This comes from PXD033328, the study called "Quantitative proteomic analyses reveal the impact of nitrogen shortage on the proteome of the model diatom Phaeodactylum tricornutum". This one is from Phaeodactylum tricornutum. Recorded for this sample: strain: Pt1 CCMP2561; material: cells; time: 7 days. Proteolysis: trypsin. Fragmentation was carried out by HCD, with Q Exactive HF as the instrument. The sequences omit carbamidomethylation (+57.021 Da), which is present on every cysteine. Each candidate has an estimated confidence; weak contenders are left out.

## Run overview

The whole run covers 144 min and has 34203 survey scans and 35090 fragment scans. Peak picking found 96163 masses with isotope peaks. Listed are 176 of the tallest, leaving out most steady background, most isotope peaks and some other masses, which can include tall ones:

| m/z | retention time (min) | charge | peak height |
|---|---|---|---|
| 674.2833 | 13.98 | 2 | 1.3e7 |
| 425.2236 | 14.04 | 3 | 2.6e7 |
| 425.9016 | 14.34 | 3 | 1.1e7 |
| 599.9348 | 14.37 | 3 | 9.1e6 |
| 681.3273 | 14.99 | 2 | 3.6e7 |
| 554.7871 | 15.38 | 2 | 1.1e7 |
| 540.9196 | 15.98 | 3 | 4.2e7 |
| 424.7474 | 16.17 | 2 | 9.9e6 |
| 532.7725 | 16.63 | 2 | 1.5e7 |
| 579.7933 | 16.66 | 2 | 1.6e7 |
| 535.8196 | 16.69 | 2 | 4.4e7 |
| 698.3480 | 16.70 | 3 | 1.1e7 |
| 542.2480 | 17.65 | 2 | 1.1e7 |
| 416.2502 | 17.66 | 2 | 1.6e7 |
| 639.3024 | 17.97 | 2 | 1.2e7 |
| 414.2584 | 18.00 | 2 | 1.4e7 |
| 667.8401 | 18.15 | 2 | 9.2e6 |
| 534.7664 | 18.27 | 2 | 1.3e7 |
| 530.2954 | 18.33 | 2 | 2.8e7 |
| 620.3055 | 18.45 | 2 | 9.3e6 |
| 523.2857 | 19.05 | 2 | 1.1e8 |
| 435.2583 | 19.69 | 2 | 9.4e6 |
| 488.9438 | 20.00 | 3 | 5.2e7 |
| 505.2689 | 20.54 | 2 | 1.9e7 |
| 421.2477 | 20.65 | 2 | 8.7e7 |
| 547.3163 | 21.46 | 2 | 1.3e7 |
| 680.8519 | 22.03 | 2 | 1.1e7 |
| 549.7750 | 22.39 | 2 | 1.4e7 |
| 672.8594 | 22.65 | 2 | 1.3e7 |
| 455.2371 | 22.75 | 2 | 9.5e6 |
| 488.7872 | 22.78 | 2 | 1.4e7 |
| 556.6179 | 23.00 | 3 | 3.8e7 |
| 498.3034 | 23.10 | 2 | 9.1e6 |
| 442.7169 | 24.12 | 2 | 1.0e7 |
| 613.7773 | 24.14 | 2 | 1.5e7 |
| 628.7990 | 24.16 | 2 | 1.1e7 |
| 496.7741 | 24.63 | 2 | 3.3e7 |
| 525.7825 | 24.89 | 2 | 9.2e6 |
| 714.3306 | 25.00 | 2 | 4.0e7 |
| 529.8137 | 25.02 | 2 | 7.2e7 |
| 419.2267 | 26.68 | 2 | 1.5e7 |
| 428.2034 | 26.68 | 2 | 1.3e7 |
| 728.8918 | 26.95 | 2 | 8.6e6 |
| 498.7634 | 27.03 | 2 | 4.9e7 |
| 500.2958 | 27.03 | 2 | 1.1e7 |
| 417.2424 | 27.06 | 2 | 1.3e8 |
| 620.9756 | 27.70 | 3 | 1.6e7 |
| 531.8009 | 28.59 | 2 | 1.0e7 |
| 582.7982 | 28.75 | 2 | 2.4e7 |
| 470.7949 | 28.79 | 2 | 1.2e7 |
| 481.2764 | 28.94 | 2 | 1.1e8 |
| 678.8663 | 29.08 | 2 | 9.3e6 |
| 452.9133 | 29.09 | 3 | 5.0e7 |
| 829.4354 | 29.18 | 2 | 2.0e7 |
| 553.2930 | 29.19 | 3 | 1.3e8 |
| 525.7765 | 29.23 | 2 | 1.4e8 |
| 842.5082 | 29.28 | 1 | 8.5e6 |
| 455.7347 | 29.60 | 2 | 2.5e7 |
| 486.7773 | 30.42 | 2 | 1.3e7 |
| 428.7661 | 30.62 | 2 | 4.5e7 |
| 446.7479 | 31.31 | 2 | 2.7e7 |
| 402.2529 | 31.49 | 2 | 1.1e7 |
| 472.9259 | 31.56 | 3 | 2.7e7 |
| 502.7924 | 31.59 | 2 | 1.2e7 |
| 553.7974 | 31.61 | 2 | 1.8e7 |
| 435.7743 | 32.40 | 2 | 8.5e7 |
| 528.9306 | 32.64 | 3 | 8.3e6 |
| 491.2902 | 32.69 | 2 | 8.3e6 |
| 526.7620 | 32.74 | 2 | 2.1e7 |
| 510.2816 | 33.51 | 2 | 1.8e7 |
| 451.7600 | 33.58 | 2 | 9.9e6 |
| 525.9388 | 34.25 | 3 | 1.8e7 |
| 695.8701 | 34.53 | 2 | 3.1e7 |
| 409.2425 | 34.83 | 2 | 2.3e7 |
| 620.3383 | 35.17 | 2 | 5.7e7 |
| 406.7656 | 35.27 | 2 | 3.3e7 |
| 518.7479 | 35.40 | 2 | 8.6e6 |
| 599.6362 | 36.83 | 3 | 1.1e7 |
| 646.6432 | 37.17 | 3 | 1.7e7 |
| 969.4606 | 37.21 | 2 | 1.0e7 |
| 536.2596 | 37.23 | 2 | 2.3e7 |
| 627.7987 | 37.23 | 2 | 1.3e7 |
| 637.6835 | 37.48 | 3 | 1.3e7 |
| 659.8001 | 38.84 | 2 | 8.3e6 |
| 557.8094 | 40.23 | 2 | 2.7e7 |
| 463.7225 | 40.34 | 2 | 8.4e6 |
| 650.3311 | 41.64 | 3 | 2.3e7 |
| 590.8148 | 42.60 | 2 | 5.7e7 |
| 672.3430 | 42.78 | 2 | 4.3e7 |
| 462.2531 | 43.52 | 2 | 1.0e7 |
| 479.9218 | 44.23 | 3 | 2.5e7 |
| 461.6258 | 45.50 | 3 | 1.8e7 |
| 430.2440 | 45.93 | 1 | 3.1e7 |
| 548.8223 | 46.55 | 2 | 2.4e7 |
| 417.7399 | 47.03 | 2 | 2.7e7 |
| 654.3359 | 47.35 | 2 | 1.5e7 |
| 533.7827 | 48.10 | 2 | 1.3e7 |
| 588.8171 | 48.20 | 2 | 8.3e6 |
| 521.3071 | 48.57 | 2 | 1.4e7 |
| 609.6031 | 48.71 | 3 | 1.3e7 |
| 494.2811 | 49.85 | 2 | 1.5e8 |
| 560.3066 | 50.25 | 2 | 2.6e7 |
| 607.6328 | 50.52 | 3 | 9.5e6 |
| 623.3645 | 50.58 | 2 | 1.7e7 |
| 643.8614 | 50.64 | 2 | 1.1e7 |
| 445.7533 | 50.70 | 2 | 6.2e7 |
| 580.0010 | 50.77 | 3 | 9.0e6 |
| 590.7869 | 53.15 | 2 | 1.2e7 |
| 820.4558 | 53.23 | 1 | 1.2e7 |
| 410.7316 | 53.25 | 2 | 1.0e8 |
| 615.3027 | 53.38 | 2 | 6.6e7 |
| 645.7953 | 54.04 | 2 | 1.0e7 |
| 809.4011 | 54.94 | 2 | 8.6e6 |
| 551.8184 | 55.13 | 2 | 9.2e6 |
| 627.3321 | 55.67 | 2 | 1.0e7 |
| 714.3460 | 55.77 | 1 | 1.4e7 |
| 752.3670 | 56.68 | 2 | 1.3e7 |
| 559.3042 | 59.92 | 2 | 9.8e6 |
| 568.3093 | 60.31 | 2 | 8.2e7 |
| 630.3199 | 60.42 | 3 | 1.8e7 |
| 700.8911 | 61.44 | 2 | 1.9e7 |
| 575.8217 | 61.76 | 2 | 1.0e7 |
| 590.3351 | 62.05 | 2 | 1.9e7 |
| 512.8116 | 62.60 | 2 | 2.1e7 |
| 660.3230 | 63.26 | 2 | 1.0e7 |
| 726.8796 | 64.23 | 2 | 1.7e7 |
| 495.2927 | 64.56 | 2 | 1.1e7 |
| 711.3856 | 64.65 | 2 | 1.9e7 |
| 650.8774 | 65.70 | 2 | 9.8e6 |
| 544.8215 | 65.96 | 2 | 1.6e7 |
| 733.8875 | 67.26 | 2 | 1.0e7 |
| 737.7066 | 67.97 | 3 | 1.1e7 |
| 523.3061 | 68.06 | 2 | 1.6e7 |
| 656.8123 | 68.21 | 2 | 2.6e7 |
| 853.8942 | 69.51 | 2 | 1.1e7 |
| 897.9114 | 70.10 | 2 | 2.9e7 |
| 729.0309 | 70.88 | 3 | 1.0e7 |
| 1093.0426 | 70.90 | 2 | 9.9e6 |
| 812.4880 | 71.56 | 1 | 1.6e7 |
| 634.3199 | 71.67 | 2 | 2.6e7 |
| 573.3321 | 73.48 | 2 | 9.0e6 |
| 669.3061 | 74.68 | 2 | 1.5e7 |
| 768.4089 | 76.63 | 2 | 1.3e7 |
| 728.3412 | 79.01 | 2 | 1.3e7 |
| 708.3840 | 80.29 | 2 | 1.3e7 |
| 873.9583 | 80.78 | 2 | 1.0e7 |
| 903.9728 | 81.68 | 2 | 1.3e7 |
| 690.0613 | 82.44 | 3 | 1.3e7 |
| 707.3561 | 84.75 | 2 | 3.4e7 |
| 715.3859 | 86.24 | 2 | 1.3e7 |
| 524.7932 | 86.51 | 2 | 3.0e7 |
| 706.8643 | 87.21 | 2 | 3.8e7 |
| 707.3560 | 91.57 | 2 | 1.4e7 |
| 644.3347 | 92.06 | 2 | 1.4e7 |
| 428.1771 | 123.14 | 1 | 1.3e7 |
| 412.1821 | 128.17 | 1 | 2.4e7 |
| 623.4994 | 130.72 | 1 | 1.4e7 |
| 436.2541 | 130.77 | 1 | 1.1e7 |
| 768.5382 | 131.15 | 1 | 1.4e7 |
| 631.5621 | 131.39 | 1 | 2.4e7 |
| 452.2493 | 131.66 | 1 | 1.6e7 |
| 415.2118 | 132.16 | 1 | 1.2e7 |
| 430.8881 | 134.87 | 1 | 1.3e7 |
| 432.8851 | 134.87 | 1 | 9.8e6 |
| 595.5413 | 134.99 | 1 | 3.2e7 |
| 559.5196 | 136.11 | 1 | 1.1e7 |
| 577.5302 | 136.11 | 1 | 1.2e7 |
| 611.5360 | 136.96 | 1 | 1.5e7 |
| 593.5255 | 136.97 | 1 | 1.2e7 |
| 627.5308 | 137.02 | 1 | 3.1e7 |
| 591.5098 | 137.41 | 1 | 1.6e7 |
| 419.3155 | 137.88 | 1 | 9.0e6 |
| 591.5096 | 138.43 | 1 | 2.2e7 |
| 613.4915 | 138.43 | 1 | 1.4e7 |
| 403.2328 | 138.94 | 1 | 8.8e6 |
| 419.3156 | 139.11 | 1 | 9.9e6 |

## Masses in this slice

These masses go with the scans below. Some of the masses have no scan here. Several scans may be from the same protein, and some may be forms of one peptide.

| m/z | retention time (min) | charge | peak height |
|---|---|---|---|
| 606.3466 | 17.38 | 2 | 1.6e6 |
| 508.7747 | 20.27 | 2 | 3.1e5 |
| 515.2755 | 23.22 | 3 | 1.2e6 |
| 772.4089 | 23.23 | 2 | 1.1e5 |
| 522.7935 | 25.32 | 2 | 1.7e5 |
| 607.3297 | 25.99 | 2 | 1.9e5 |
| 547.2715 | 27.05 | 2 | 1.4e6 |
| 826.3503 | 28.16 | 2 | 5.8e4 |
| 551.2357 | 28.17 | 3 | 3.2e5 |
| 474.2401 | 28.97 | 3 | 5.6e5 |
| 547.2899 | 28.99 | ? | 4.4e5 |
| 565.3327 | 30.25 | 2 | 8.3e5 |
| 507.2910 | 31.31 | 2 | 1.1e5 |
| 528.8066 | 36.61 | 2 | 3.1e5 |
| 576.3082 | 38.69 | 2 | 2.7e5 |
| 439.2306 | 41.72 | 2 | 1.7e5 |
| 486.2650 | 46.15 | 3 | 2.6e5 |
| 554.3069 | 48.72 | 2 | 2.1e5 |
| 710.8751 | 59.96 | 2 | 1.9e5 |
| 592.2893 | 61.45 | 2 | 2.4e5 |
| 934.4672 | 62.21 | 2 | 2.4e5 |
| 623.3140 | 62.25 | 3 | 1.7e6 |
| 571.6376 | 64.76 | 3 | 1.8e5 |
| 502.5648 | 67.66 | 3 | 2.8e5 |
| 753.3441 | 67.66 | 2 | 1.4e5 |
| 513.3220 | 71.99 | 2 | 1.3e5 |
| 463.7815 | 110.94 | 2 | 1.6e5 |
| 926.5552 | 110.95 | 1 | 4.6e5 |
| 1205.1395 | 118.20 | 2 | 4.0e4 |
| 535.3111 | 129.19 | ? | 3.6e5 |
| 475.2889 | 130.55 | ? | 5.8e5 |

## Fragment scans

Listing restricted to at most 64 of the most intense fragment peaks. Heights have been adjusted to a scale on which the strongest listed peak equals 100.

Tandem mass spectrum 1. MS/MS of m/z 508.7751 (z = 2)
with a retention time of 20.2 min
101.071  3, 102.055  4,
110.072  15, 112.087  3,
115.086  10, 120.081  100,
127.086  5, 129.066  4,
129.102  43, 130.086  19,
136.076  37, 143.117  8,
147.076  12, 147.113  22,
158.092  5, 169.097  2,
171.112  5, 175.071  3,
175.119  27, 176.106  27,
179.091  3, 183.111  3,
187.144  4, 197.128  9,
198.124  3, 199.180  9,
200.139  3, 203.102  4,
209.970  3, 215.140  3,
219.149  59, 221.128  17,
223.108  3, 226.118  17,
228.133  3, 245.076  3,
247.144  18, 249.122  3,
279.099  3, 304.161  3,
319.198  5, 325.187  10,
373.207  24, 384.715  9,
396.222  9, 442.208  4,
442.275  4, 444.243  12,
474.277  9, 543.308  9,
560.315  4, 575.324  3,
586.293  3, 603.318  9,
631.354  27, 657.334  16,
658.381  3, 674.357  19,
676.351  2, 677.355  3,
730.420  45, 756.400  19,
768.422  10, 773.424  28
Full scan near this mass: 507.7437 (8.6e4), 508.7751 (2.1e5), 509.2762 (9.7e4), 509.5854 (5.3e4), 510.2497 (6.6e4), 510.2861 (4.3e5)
Peptide: FTPQVAPEK
Estimated probability: 0.99
Assignments: 101.071 (Q immonium); 102.055 (E immonium); 120.081 (F immonium); 129.102 (y1-H2O); 130.086 (y1-NH3); 147.113 (y1); 221.128 (a2); 249.122 (b2); 325.187 (internal PQV); 373.207 (y3); 384.715 (y7²⁺); 396.222 (internal PQVA); 444.243 (y4); 543.308 (y5); 768.422 (y7)

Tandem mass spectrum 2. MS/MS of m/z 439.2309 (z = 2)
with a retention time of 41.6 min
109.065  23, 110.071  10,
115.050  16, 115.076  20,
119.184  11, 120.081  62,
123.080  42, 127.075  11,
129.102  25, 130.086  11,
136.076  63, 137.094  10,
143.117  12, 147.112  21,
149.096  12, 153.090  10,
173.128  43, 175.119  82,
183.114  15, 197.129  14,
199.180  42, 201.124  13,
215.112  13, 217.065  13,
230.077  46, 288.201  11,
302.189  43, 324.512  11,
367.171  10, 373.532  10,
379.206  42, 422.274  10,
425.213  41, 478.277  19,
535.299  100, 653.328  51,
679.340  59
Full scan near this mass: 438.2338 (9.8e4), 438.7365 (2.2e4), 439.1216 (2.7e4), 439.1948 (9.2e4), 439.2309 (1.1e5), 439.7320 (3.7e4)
Peptide: GGDLGVFGR
Estimated probability: 0.99
Assignments: 115.050 (b2); 120.081 (F immonium); 175.119 (y1); 215.112 (y2-NH3); 230.077 (b3); 379.206 (y3); 478.277 (y4); 535.299 (y5)

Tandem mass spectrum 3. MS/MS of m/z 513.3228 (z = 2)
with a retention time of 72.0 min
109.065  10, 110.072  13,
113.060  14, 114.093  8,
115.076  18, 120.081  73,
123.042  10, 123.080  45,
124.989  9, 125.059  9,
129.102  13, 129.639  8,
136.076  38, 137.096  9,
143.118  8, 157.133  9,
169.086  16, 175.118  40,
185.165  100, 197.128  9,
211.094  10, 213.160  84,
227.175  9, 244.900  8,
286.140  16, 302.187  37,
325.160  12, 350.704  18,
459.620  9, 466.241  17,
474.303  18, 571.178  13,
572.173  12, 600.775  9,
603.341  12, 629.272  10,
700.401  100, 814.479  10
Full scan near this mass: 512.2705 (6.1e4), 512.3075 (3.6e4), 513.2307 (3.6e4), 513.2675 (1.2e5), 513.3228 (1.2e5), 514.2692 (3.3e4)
Peptide: LVIPEVSLR
Estimated probability: 0.99
Assignments: 175.118 (y1); 185.165 (a2); 213.160 (b2); 350.704 (y6²⁺); 474.303 (y4); 603.341 (y5); 700.401 (y6)

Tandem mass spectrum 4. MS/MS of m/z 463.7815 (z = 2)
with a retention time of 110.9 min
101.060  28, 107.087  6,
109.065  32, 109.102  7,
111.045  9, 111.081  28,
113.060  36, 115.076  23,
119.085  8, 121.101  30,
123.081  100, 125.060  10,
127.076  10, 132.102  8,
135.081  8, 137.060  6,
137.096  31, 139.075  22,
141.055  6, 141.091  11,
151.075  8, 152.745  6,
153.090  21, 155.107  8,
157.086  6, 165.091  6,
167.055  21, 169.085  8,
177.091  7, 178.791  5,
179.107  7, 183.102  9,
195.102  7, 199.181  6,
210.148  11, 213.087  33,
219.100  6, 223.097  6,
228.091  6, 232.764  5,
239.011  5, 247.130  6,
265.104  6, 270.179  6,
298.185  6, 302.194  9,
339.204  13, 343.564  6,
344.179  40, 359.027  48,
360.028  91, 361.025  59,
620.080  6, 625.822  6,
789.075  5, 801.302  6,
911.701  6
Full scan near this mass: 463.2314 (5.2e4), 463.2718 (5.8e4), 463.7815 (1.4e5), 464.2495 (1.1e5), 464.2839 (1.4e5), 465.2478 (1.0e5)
Peptide: LGVSILPDL
Estimated probability: 0.90
Assignments: 132.102 (y1); 247.130 (y2); 270.179 (b3); 339.204 (b4-H2O); 344.179 (y3)

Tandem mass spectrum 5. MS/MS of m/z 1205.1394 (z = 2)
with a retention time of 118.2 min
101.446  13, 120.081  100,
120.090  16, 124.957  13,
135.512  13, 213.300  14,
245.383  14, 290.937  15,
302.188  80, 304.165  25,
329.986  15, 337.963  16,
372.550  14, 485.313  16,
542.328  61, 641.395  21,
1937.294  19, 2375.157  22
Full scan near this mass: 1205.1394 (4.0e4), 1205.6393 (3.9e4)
Peptide: GVFISPYSSEFDNILVVGPIAGK
Estimated probability: 0.60
Assignments: 120.081 (F immonium); 304.165 (b3); 485.313 (y5); 542.328 (y6); 641.395 (y7)

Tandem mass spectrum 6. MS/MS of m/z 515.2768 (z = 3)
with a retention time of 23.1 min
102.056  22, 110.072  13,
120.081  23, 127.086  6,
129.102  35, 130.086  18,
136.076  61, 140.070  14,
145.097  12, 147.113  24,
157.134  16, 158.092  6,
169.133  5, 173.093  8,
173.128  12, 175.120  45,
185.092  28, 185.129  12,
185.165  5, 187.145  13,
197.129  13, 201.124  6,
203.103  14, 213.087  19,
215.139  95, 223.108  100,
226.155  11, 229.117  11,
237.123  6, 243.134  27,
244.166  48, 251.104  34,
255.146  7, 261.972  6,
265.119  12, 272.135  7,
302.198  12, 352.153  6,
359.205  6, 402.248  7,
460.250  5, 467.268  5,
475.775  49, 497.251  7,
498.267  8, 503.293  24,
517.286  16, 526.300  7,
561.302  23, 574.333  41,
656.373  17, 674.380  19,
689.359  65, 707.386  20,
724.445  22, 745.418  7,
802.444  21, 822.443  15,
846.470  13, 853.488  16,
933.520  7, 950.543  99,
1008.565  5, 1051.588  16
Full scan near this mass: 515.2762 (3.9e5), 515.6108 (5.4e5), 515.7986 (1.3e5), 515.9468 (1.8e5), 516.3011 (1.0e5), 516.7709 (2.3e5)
Peptide: LESYTPENRPLPK
Estimated probability: 0.99
Assignments: 102.056 (E immonium); 129.102 (y1-H2O); 130.086 (y1-NH3); 136.076 (Y immonium); 147.113 (y1); 215.139 (a2); 226.155 (y2-H2O); 243.134 (b2); 244.166 (y2); 352.153 (internal SYT); 475.775 (y8²⁺); 526.300 (y9²⁺); 707.386 (internal PENRPL); 724.445 (y6); 853.488 (y7); 933.520 (y8-NH3); 950.543 (y8); 1051.588 (y9)

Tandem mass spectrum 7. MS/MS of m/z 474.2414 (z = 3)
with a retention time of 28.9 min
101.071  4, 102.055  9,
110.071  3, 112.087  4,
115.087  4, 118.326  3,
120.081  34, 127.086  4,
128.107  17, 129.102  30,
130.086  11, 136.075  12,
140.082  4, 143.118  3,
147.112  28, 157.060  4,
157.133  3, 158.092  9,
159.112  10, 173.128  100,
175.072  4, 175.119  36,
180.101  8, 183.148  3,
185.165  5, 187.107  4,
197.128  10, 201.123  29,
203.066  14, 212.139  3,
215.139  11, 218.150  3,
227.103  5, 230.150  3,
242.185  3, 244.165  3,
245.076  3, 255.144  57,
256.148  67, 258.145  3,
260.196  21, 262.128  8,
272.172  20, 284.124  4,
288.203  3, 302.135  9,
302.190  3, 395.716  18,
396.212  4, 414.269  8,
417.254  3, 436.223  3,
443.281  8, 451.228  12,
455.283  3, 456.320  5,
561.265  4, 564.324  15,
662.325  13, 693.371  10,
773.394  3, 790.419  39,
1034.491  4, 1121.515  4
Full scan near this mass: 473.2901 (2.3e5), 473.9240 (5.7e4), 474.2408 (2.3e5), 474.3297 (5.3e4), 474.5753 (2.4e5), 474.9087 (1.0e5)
Peptide: SLVSDEPEFNRK
Estimated probability: 0.99
Assignments: 102.055 (E immonium); 112.087 (R-NH3 immonium); 120.081 (F immonium); 129.102 (y1-H2O); 130.086 (y1-NH3); 147.112 (y1); 173.128 (a2); 201.123 (b2); 284.124 (internal VSD-H2O); 302.135 (internal VSD); 395.716 (y6²⁺); 417.254 (y3); 451.228 (y7-H2O²⁺); 561.265 (y9²⁺); 564.324 (y4); 693.371 (y5); 773.394 (y6-NH3); 790.419 (y6); 1034.491 (y8); 1121.515 (y9)

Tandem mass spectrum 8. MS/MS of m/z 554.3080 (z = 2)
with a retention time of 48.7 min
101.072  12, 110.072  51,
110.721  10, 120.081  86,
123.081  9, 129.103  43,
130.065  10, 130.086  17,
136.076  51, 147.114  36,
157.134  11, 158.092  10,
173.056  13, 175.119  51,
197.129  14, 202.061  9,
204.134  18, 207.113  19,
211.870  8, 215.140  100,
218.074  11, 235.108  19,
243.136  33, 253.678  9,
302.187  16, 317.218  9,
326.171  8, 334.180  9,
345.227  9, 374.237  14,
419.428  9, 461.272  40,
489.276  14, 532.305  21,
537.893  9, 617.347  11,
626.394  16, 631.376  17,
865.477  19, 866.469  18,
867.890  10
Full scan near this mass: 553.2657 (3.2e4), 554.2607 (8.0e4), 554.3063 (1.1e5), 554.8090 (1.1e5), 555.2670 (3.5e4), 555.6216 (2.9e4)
Peptide: LESFVASGLGK
Estimated probability: 0.99
Assignments: 120.081 (F immonium); 129.103 (y1-H2O); 130.086 (y1-NH3); 147.114 (y1); 204.134 (y2); 207.113 (internal SF-CO); 215.140 (a2); 235.108 (internal SF); 243.136 (b2); 317.218 (y3); 374.237 (y4); 461.272 (y5); 532.305 (y6); 631.376 (y7); 865.477 (y9)

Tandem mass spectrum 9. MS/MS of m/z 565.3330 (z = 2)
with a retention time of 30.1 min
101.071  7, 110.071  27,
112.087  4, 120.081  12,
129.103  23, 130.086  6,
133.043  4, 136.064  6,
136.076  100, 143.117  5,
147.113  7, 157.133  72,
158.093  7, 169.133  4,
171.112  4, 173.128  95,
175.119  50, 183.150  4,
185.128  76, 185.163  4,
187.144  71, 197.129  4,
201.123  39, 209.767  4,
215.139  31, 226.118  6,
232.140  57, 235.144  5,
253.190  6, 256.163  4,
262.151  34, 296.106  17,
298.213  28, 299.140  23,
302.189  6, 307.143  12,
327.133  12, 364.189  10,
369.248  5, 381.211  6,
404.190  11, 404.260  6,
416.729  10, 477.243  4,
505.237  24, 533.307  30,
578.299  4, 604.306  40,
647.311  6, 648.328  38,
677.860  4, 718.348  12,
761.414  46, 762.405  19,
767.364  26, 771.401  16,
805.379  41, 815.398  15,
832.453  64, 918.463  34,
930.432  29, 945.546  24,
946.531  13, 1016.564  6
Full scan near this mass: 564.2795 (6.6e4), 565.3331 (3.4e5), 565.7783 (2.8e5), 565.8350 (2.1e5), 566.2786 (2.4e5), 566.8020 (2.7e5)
Peptide: LALAIDETKR
Estimated probability: 0.99
Assignments: 112.087 (R-NH3 immonium); 157.133 (a2); 158.093 (y1-NH3); 175.119 (y1); 185.128 (b2); 256.163 (internal ALA); 298.213 (b3); 369.248 (b4); 381.211 (y6²⁺); 404.260 (y3); 416.729 (y7²⁺); 533.307 (y4); 648.328 (y5); 761.414 (y6); 832.453 (y7); 945.546 (y8); 1016.564 (y9)
Another precursor seems to contribute: SIYYVTGDGR [z=2] - 201.123 (b2); 232.140 (y2); 364.189 (b3); 404.190 (y4); 505.237 (y5); 604.306 (y6); 767.364 (y7); 930.432 (y8)

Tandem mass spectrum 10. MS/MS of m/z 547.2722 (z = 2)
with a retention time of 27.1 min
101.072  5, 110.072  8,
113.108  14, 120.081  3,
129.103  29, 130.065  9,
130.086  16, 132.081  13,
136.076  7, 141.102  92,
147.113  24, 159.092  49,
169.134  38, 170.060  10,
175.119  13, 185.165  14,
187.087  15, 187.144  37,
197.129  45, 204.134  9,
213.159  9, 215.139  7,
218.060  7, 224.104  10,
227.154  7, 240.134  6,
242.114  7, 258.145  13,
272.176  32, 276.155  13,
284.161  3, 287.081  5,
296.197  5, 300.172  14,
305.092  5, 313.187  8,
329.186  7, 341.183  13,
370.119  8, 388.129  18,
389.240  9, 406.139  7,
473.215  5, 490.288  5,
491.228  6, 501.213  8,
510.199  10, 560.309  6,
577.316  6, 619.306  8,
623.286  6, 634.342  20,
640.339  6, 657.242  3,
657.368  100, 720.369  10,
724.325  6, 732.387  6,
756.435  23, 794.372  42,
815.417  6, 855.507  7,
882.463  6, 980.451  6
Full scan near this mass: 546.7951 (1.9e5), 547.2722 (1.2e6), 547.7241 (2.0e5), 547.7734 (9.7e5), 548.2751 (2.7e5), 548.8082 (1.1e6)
Peptide: IWCGSTIEK
Estimated probability: 0.99
Assignments: 129.103 (y1-H2O); 130.086 (y1-NH3); 147.113 (y1); 159.092 (W immonium); 258.145 (y2-H2O); 272.176 (a2); 276.155 (y2); 287.081 (internal CGS-H2O); 300.172 (b2); 305.092 (internal CGS); 389.240 (y3); 406.139 (internal CGST); 490.288 (y4); 577.316 (y5); 634.342 (y6); 794.372 (y7); 980.451 (y8)

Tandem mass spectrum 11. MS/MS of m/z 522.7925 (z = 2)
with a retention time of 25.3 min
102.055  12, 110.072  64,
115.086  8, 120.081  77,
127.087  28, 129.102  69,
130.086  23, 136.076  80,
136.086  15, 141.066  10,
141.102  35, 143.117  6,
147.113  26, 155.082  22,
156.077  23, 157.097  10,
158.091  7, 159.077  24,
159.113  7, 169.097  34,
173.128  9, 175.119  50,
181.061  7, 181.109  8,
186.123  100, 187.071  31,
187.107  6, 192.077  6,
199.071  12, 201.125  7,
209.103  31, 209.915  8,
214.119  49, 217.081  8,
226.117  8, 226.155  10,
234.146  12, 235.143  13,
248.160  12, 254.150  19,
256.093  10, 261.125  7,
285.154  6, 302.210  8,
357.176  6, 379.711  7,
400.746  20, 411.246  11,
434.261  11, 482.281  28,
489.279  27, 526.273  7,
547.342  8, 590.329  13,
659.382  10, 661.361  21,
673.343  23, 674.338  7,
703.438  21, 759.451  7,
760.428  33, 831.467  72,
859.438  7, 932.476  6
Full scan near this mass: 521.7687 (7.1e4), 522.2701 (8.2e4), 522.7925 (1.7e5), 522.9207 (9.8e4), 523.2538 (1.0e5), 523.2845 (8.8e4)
Peptide: NVATGLGTVGR
Estimated probability: 0.99
Assignments: 158.091 (y1-NH3); 175.119 (y1); 186.123 (a2); 214.119 (b2); 285.154 (b3); 489.279 (y5); 659.382 (y7); 760.428 (y8); 831.467 (y9)
Another precursor seems to contribute: GESVFDVHR [z=2] - 187.071 (b2); 411.246 (y3); 526.273 (y4); 673.343 (y5); 859.438 (y7)

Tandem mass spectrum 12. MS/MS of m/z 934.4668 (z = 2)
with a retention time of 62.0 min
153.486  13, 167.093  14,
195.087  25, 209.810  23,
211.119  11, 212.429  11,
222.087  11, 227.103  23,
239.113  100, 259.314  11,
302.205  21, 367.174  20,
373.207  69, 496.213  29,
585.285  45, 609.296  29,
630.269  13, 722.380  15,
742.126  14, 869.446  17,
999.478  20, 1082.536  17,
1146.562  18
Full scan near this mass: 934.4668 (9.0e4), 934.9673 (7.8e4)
Peptide: THQELIFPVM(+15.99)APDPEK
Estimated probability: 0.99
Assignments: 211.119 (a2); 227.103 (internal PE); 239.113 (b2); 367.174 (b3); 373.207 (y3); 496.213 (b4); 585.285 (y5); 609.296 (b5); 722.380 (b6); 869.446 (b7); 999.478 (y9)

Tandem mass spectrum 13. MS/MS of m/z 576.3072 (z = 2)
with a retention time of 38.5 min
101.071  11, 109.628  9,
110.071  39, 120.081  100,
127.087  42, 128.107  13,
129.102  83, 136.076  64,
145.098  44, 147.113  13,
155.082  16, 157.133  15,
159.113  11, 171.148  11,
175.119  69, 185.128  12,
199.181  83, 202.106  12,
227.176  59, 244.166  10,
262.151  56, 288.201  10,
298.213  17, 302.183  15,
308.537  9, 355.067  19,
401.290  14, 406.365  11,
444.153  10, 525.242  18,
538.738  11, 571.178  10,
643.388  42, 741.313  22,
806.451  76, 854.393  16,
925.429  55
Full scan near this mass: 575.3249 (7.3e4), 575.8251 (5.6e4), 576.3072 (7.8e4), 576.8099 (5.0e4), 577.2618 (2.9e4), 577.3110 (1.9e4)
Peptide: IIALGSGYDSR
Estimated probability: 0.99
Assignments: 136.076 (Y immonium); 175.119 (y1); 199.181 (a2); 227.176 (b2); 262.151 (y2); 298.213 (b3); 741.313 (y7); 854.393 (y8)

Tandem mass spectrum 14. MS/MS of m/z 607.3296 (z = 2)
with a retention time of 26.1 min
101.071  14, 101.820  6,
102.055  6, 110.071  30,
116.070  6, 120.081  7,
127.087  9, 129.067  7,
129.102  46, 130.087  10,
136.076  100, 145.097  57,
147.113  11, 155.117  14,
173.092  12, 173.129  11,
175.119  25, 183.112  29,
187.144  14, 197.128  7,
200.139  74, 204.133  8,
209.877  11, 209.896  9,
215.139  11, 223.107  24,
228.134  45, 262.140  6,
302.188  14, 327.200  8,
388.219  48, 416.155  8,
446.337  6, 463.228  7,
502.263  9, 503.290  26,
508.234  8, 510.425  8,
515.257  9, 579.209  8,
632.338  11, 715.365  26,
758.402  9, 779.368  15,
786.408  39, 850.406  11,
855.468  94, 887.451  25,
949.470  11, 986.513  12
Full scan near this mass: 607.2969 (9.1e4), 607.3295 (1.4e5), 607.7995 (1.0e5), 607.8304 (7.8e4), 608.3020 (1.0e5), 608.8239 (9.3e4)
Peptide: NIVSGQINPSGK
Estimated probability: 0.50
Alternatives: NLVSGQINPSGK - 0.50
The I/L forms fit the peaks equally well.
Assignments (top candidate): 101.071 (Q immonium); 129.102 (y1-H2O); 130.087 (y1-NH3); 147.113 (y1); 200.139 (a2); 204.133 (y2); 228.134 (b2); 327.200 (b3); 388.219 (y4); 502.263 (y5); 887.451 (y9); 986.513 (y10)

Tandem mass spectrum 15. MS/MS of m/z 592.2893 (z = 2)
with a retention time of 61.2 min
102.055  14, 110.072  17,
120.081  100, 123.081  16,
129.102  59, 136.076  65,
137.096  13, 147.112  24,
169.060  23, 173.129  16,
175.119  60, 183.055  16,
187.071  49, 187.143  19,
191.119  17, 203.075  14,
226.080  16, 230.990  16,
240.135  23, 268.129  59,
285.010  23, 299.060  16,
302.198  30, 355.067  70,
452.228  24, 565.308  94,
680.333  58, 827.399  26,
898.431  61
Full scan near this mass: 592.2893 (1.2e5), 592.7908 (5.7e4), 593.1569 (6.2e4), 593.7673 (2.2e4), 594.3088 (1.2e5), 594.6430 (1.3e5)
Peptide: EGVAFDIGGYR
Estimated probability: 0.99
Assignments: 102.055 (a1); 120.081 (F immonium); 136.076 (Y immonium); 169.060 (b2-H2O); 175.119 (y1); 187.071 (b2); 268.129 (b3-H2O); 452.228 (y4); 565.308 (y5); 680.333 (y6); 827.399 (y7); 898.431 (y8)

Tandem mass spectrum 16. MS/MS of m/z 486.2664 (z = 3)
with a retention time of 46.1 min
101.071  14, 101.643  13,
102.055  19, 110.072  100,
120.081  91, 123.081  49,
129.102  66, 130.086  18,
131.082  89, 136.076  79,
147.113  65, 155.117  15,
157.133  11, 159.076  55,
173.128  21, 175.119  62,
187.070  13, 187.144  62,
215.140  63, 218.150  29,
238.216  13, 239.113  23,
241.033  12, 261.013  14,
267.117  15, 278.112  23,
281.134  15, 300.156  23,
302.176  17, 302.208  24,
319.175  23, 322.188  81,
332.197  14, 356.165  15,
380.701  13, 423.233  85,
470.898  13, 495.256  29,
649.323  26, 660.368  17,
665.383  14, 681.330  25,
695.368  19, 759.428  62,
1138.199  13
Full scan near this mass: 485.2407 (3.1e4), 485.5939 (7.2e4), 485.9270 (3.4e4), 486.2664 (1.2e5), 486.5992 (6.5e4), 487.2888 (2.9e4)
Peptide: HTIAPEISLYNAK
Estimated probability: 0.99
Assignments: 102.055 (E immonium); 110.072 (H immonium); 129.102 (y1-H2O); 130.086 (y1-NH3); 136.076 (Y immonium); 147.113 (y1); 218.150 (y2); 239.113 (b2); 332.197 (y3); 423.233 (b4); 495.256 (y4); 649.323 (b6); 660.368 (y12²⁺); 695.368 (y6)

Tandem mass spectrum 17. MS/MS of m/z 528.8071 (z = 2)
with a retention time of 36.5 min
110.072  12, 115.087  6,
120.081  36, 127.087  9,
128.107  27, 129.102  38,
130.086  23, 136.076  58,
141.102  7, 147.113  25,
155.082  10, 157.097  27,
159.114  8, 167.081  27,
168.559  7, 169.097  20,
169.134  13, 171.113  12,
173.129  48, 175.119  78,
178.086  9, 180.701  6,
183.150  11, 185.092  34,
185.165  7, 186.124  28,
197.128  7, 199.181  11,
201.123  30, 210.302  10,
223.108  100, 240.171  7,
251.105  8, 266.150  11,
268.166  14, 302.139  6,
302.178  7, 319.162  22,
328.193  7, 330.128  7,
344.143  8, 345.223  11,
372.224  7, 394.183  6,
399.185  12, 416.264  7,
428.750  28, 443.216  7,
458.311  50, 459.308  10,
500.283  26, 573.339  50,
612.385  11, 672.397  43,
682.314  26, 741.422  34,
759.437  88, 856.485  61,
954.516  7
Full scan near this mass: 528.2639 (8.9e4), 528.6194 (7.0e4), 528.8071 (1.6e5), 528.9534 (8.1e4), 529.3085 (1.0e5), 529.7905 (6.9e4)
Peptide: VTPSVDIVAR
Estimated probability: 0.99
Assignments: 173.129 (a2); 175.119 (y1); 201.123 (b2); 328.193 (y3-NH3); 345.223 (y3); 399.185 (internal PSVD); 428.750 (y8²⁺); 458.311 (y4); 573.339 (y5); 672.397 (y6); 741.422 (y7-H2O); 759.437 (y7); 856.485 (y8)

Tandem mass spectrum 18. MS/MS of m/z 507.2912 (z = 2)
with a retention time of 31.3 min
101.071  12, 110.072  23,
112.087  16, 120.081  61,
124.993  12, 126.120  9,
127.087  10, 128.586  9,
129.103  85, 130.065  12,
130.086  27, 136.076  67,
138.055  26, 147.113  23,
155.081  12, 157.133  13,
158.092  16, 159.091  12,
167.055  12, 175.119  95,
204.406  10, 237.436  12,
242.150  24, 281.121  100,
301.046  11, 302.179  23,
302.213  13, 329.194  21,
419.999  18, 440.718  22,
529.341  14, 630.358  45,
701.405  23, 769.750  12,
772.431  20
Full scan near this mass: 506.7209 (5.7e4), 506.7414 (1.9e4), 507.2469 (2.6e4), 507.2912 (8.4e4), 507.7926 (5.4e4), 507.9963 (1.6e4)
Peptide: AGIAASLTPGR
Estimated probability: 0.99
Assignments: 101.071 (a2); 112.087 (R-NH3 immonium); 158.092 (y1-NH3); 175.119 (y1); 242.150 (b3); 329.194 (y3); 630.358 (y6); 772.431 (y8)

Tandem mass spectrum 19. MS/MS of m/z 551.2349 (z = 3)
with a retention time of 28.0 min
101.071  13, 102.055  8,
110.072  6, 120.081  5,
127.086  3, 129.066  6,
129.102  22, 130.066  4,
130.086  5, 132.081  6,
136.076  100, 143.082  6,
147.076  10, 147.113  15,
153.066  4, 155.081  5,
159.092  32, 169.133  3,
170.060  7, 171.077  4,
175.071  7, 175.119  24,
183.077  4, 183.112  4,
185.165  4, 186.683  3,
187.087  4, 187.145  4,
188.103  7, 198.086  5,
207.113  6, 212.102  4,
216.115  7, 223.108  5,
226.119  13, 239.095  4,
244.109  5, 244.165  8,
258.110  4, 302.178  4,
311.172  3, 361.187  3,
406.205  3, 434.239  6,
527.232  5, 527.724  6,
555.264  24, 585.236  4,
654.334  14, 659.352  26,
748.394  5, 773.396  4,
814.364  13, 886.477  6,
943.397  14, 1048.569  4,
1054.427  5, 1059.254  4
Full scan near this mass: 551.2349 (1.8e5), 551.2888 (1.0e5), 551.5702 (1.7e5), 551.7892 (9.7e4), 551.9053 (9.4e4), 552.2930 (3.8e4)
Peptide: SSYGWQECVGHADR
Estimated probability: 0.99
Assignments: 101.071 (Q immonium); 102.055 (E immonium); 110.072 (H immonium); 136.076 (Y immonium); 147.076 (a2); 159.092 (W immonium); 175.071 (b2); 175.119 (y1); 216.115 (internal GW-CO); 244.109 (internal GW); 258.110 (internal QE); 361.187 (y3); 527.232 (y9-H2O²⁺); 527.724 (y9-NH3²⁺); 555.264 (y5); 654.334 (y6); 814.364 (y7); 943.397 (y8); 1054.427 (y9-NH3)

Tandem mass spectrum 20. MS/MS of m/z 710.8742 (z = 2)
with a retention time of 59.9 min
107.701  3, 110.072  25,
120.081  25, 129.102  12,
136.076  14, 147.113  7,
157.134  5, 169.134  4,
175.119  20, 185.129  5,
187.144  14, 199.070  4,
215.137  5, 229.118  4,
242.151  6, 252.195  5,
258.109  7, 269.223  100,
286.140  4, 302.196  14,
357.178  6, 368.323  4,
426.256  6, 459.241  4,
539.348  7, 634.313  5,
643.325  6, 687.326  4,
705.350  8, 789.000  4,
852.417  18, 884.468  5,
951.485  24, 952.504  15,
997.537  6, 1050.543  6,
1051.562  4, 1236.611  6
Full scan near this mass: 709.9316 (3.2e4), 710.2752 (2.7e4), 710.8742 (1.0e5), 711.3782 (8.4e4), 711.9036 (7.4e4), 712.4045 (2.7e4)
Peptide: IAGEVVFASVSADR
Estimated probability: 0.99
Assignments: 120.081 (F immonium); 157.134 (a2); 175.119 (y1); 185.129 (b2); 242.151 (b3); 258.109 (internal AGE); 286.140 (internal GEV); 357.178 (internal AGEV); 634.313 (y6); 705.350 (y7); 852.417 (y8); 951.485 (y9); 1050.543 (y10); 1236.611 (y12)

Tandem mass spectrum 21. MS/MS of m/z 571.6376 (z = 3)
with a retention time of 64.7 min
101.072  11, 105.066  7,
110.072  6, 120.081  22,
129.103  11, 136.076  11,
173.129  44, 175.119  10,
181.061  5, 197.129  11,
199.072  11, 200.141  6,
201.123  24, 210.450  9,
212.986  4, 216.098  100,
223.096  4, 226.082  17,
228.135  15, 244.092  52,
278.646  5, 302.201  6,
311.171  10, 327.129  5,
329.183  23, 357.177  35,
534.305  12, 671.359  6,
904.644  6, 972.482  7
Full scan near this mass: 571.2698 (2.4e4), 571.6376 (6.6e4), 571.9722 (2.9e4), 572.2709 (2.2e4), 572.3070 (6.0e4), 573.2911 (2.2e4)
Peptide: TVEAQVLDSVHPYVR
Estimated probability: 0.85
Assignments: 101.072 (Q immonium); 110.072 (H immonium); 136.076 (Y immonium); 173.129 (a2); 175.119 (y1); 201.123 (b2); 534.305 (y4); 671.359 (y5); 972.482 (y8)

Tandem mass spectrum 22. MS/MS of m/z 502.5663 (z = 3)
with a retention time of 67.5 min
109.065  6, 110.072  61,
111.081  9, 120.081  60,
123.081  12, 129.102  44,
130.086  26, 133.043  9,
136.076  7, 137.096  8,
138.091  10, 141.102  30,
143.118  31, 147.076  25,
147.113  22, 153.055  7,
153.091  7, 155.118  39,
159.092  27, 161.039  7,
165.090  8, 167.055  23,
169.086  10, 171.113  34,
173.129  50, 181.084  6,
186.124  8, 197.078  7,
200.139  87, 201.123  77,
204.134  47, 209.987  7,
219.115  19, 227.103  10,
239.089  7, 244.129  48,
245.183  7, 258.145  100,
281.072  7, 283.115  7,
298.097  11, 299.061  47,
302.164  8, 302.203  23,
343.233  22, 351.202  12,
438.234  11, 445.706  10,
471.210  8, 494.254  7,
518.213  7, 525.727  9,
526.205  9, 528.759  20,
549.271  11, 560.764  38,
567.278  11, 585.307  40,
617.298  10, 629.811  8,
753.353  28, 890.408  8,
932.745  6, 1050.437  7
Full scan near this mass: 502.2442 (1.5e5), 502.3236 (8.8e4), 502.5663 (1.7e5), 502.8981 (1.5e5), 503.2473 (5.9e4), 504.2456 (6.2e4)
Peptide: NIDICHWESFGK
Estimated probability: 0.99
Assignments: 110.072 (H immonium); 120.081 (F immonium); 129.102 (y1-H2O); 130.086 (y1-NH3); 133.043 (C(cam) immonium); 147.113 (y1); 159.092 (W immonium); 186.124 (y2-H2O); 200.139 (a2); 204.134 (y2); 351.202 (y3); 438.234 (y4); 445.706 (y7²⁺); 525.727 (y8²⁺); 526.205 (internal DICH); 549.271 (y5-H2O); 567.278 (y5); 753.353 (y6); 890.408 (y7); 1050.437 (y8)

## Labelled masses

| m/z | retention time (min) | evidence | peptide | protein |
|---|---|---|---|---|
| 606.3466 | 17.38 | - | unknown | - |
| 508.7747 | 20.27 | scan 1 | FTPQVAPEK | glycine--tRNA ligase (B7FX58) |
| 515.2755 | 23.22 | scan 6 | LESYTPENRPLPK | phosphoserine transaminase (A0A8J9WZU8) |
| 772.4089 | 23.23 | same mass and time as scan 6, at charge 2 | LESYTPENRPLPK | phosphoserine transaminase (A0A8J9WZU8) |
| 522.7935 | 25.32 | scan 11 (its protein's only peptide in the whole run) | NVATGLGTVGR | Kinesin motor domain-containing protein (A0A8J9X236) (rests on one peptide) |
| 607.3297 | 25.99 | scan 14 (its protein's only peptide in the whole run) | NIVSGQINPSGK (I or L uncertain) | beta-glucosidase (A0A8J9X938) (rests on one peptide) |
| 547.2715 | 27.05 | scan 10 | IWCGSTIEK | phosphoserine transaminase (A0A8J9WZU8) |
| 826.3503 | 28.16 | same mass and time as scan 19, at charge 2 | SSYGWQECVGHADR | glycine--tRNA ligase (B7FX58) |
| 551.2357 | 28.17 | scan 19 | SSYGWQECVGHADR | glycine--tRNA ligase (B7FX58) |
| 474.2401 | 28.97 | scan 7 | SLVSDEPEFNRK | glycine--tRNA ligase (B7FX58) |
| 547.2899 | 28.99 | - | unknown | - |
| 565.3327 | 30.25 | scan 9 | LALAIDETKR | phosphoserine transaminase (A0A8J9WZU8) |
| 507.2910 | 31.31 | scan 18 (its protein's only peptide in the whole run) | AGIAASLTPGR | Fe-S metabolism associated domain-containing protein (A0A8J9SH24) (rests on one peptide) |
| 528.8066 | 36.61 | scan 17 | VTPSVDIVAR | Uncharacterized protein (B7G814) |
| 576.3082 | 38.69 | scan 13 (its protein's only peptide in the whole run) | IIALGSGYDSR | Uncharacterized protein (A0A8J9X2G7) (rests on one peptide) |
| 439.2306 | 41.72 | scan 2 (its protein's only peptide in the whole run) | GGDLGVFGR | peptidylprolyl isomerase (A0A8J9S5E3) (rests on one peptide) |
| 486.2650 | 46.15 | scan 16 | HTIAPEISLYNAK | Uncharacterized protein (B7G814) |
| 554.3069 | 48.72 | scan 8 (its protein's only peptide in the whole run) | LESFVASGLGK | PHD-type domain-containing protein (B7FTD3) (rests on one peptide) |
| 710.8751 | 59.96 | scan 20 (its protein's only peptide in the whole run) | IAGEVVFASVSADR | RRM domain-containing protein (A0A8J9TH01) (rests on one peptide) |
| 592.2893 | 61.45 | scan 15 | EGVAFDIGGYR | phosphoserine transaminase (A0A8J9WZU8) |
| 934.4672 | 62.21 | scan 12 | THQELIFPVM(+15.99)APDPEK | petA |
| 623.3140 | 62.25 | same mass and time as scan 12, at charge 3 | THQELIFPVM(+15.99)APDPEK | petA |
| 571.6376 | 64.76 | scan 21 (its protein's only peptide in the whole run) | TVEAQVLDSVHPYVR | shikimate kinase (B7GAC8) (rests on one peptide) |
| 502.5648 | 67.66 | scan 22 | NIDICHWESFGK | phosphoserine transaminase (A0A8J9WZU8) |
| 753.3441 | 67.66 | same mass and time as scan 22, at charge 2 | NIDICHWESFGK | phosphoserine transaminase (A0A8J9WZU8) |
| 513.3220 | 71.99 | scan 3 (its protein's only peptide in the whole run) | LVIPEVSLR | Uncharacterized protein (A0A8J9TRA0) (rests on one peptide) |
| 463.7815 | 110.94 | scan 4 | LGVSILPDL | Protein fucoxanthin chlorophyll a/c protein (A0A8J9X892) |
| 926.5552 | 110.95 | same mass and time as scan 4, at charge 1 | LGVSILPDL | Protein fucoxanthin chlorophyll a/c protein (A0A8J9X892) |
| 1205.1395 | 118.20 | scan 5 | GVFISPYSSEFDNILVVGPIAGK (uncertain) | petA, if the peptide is right |
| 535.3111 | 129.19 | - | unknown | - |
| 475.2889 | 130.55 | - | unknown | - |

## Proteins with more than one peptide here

- Scans 1, 7 and 19: 3 peptides of glycine--tRNA ligase (PHATRDRAFT_19761, B7FX58). These scans cover residues 59-70, 399-412 and 553-561 of its 702 residues.
- Scans 6, 9, 10, 15 and 22: 5 peptides of phosphoserine transaminase (PTTT1_LOCUS269, A0A8J9WZU8). These scans cover residues 40-49, 82-93, 209-221, 326-336 and 344-352 of its 372 residues.
- Scans 16 and 17: 2 peptides of Uncharacterized protein (PHATRDRAFT_48661, B7G814). These scans cover residues 213-222 and 261-273 of its 340 residues.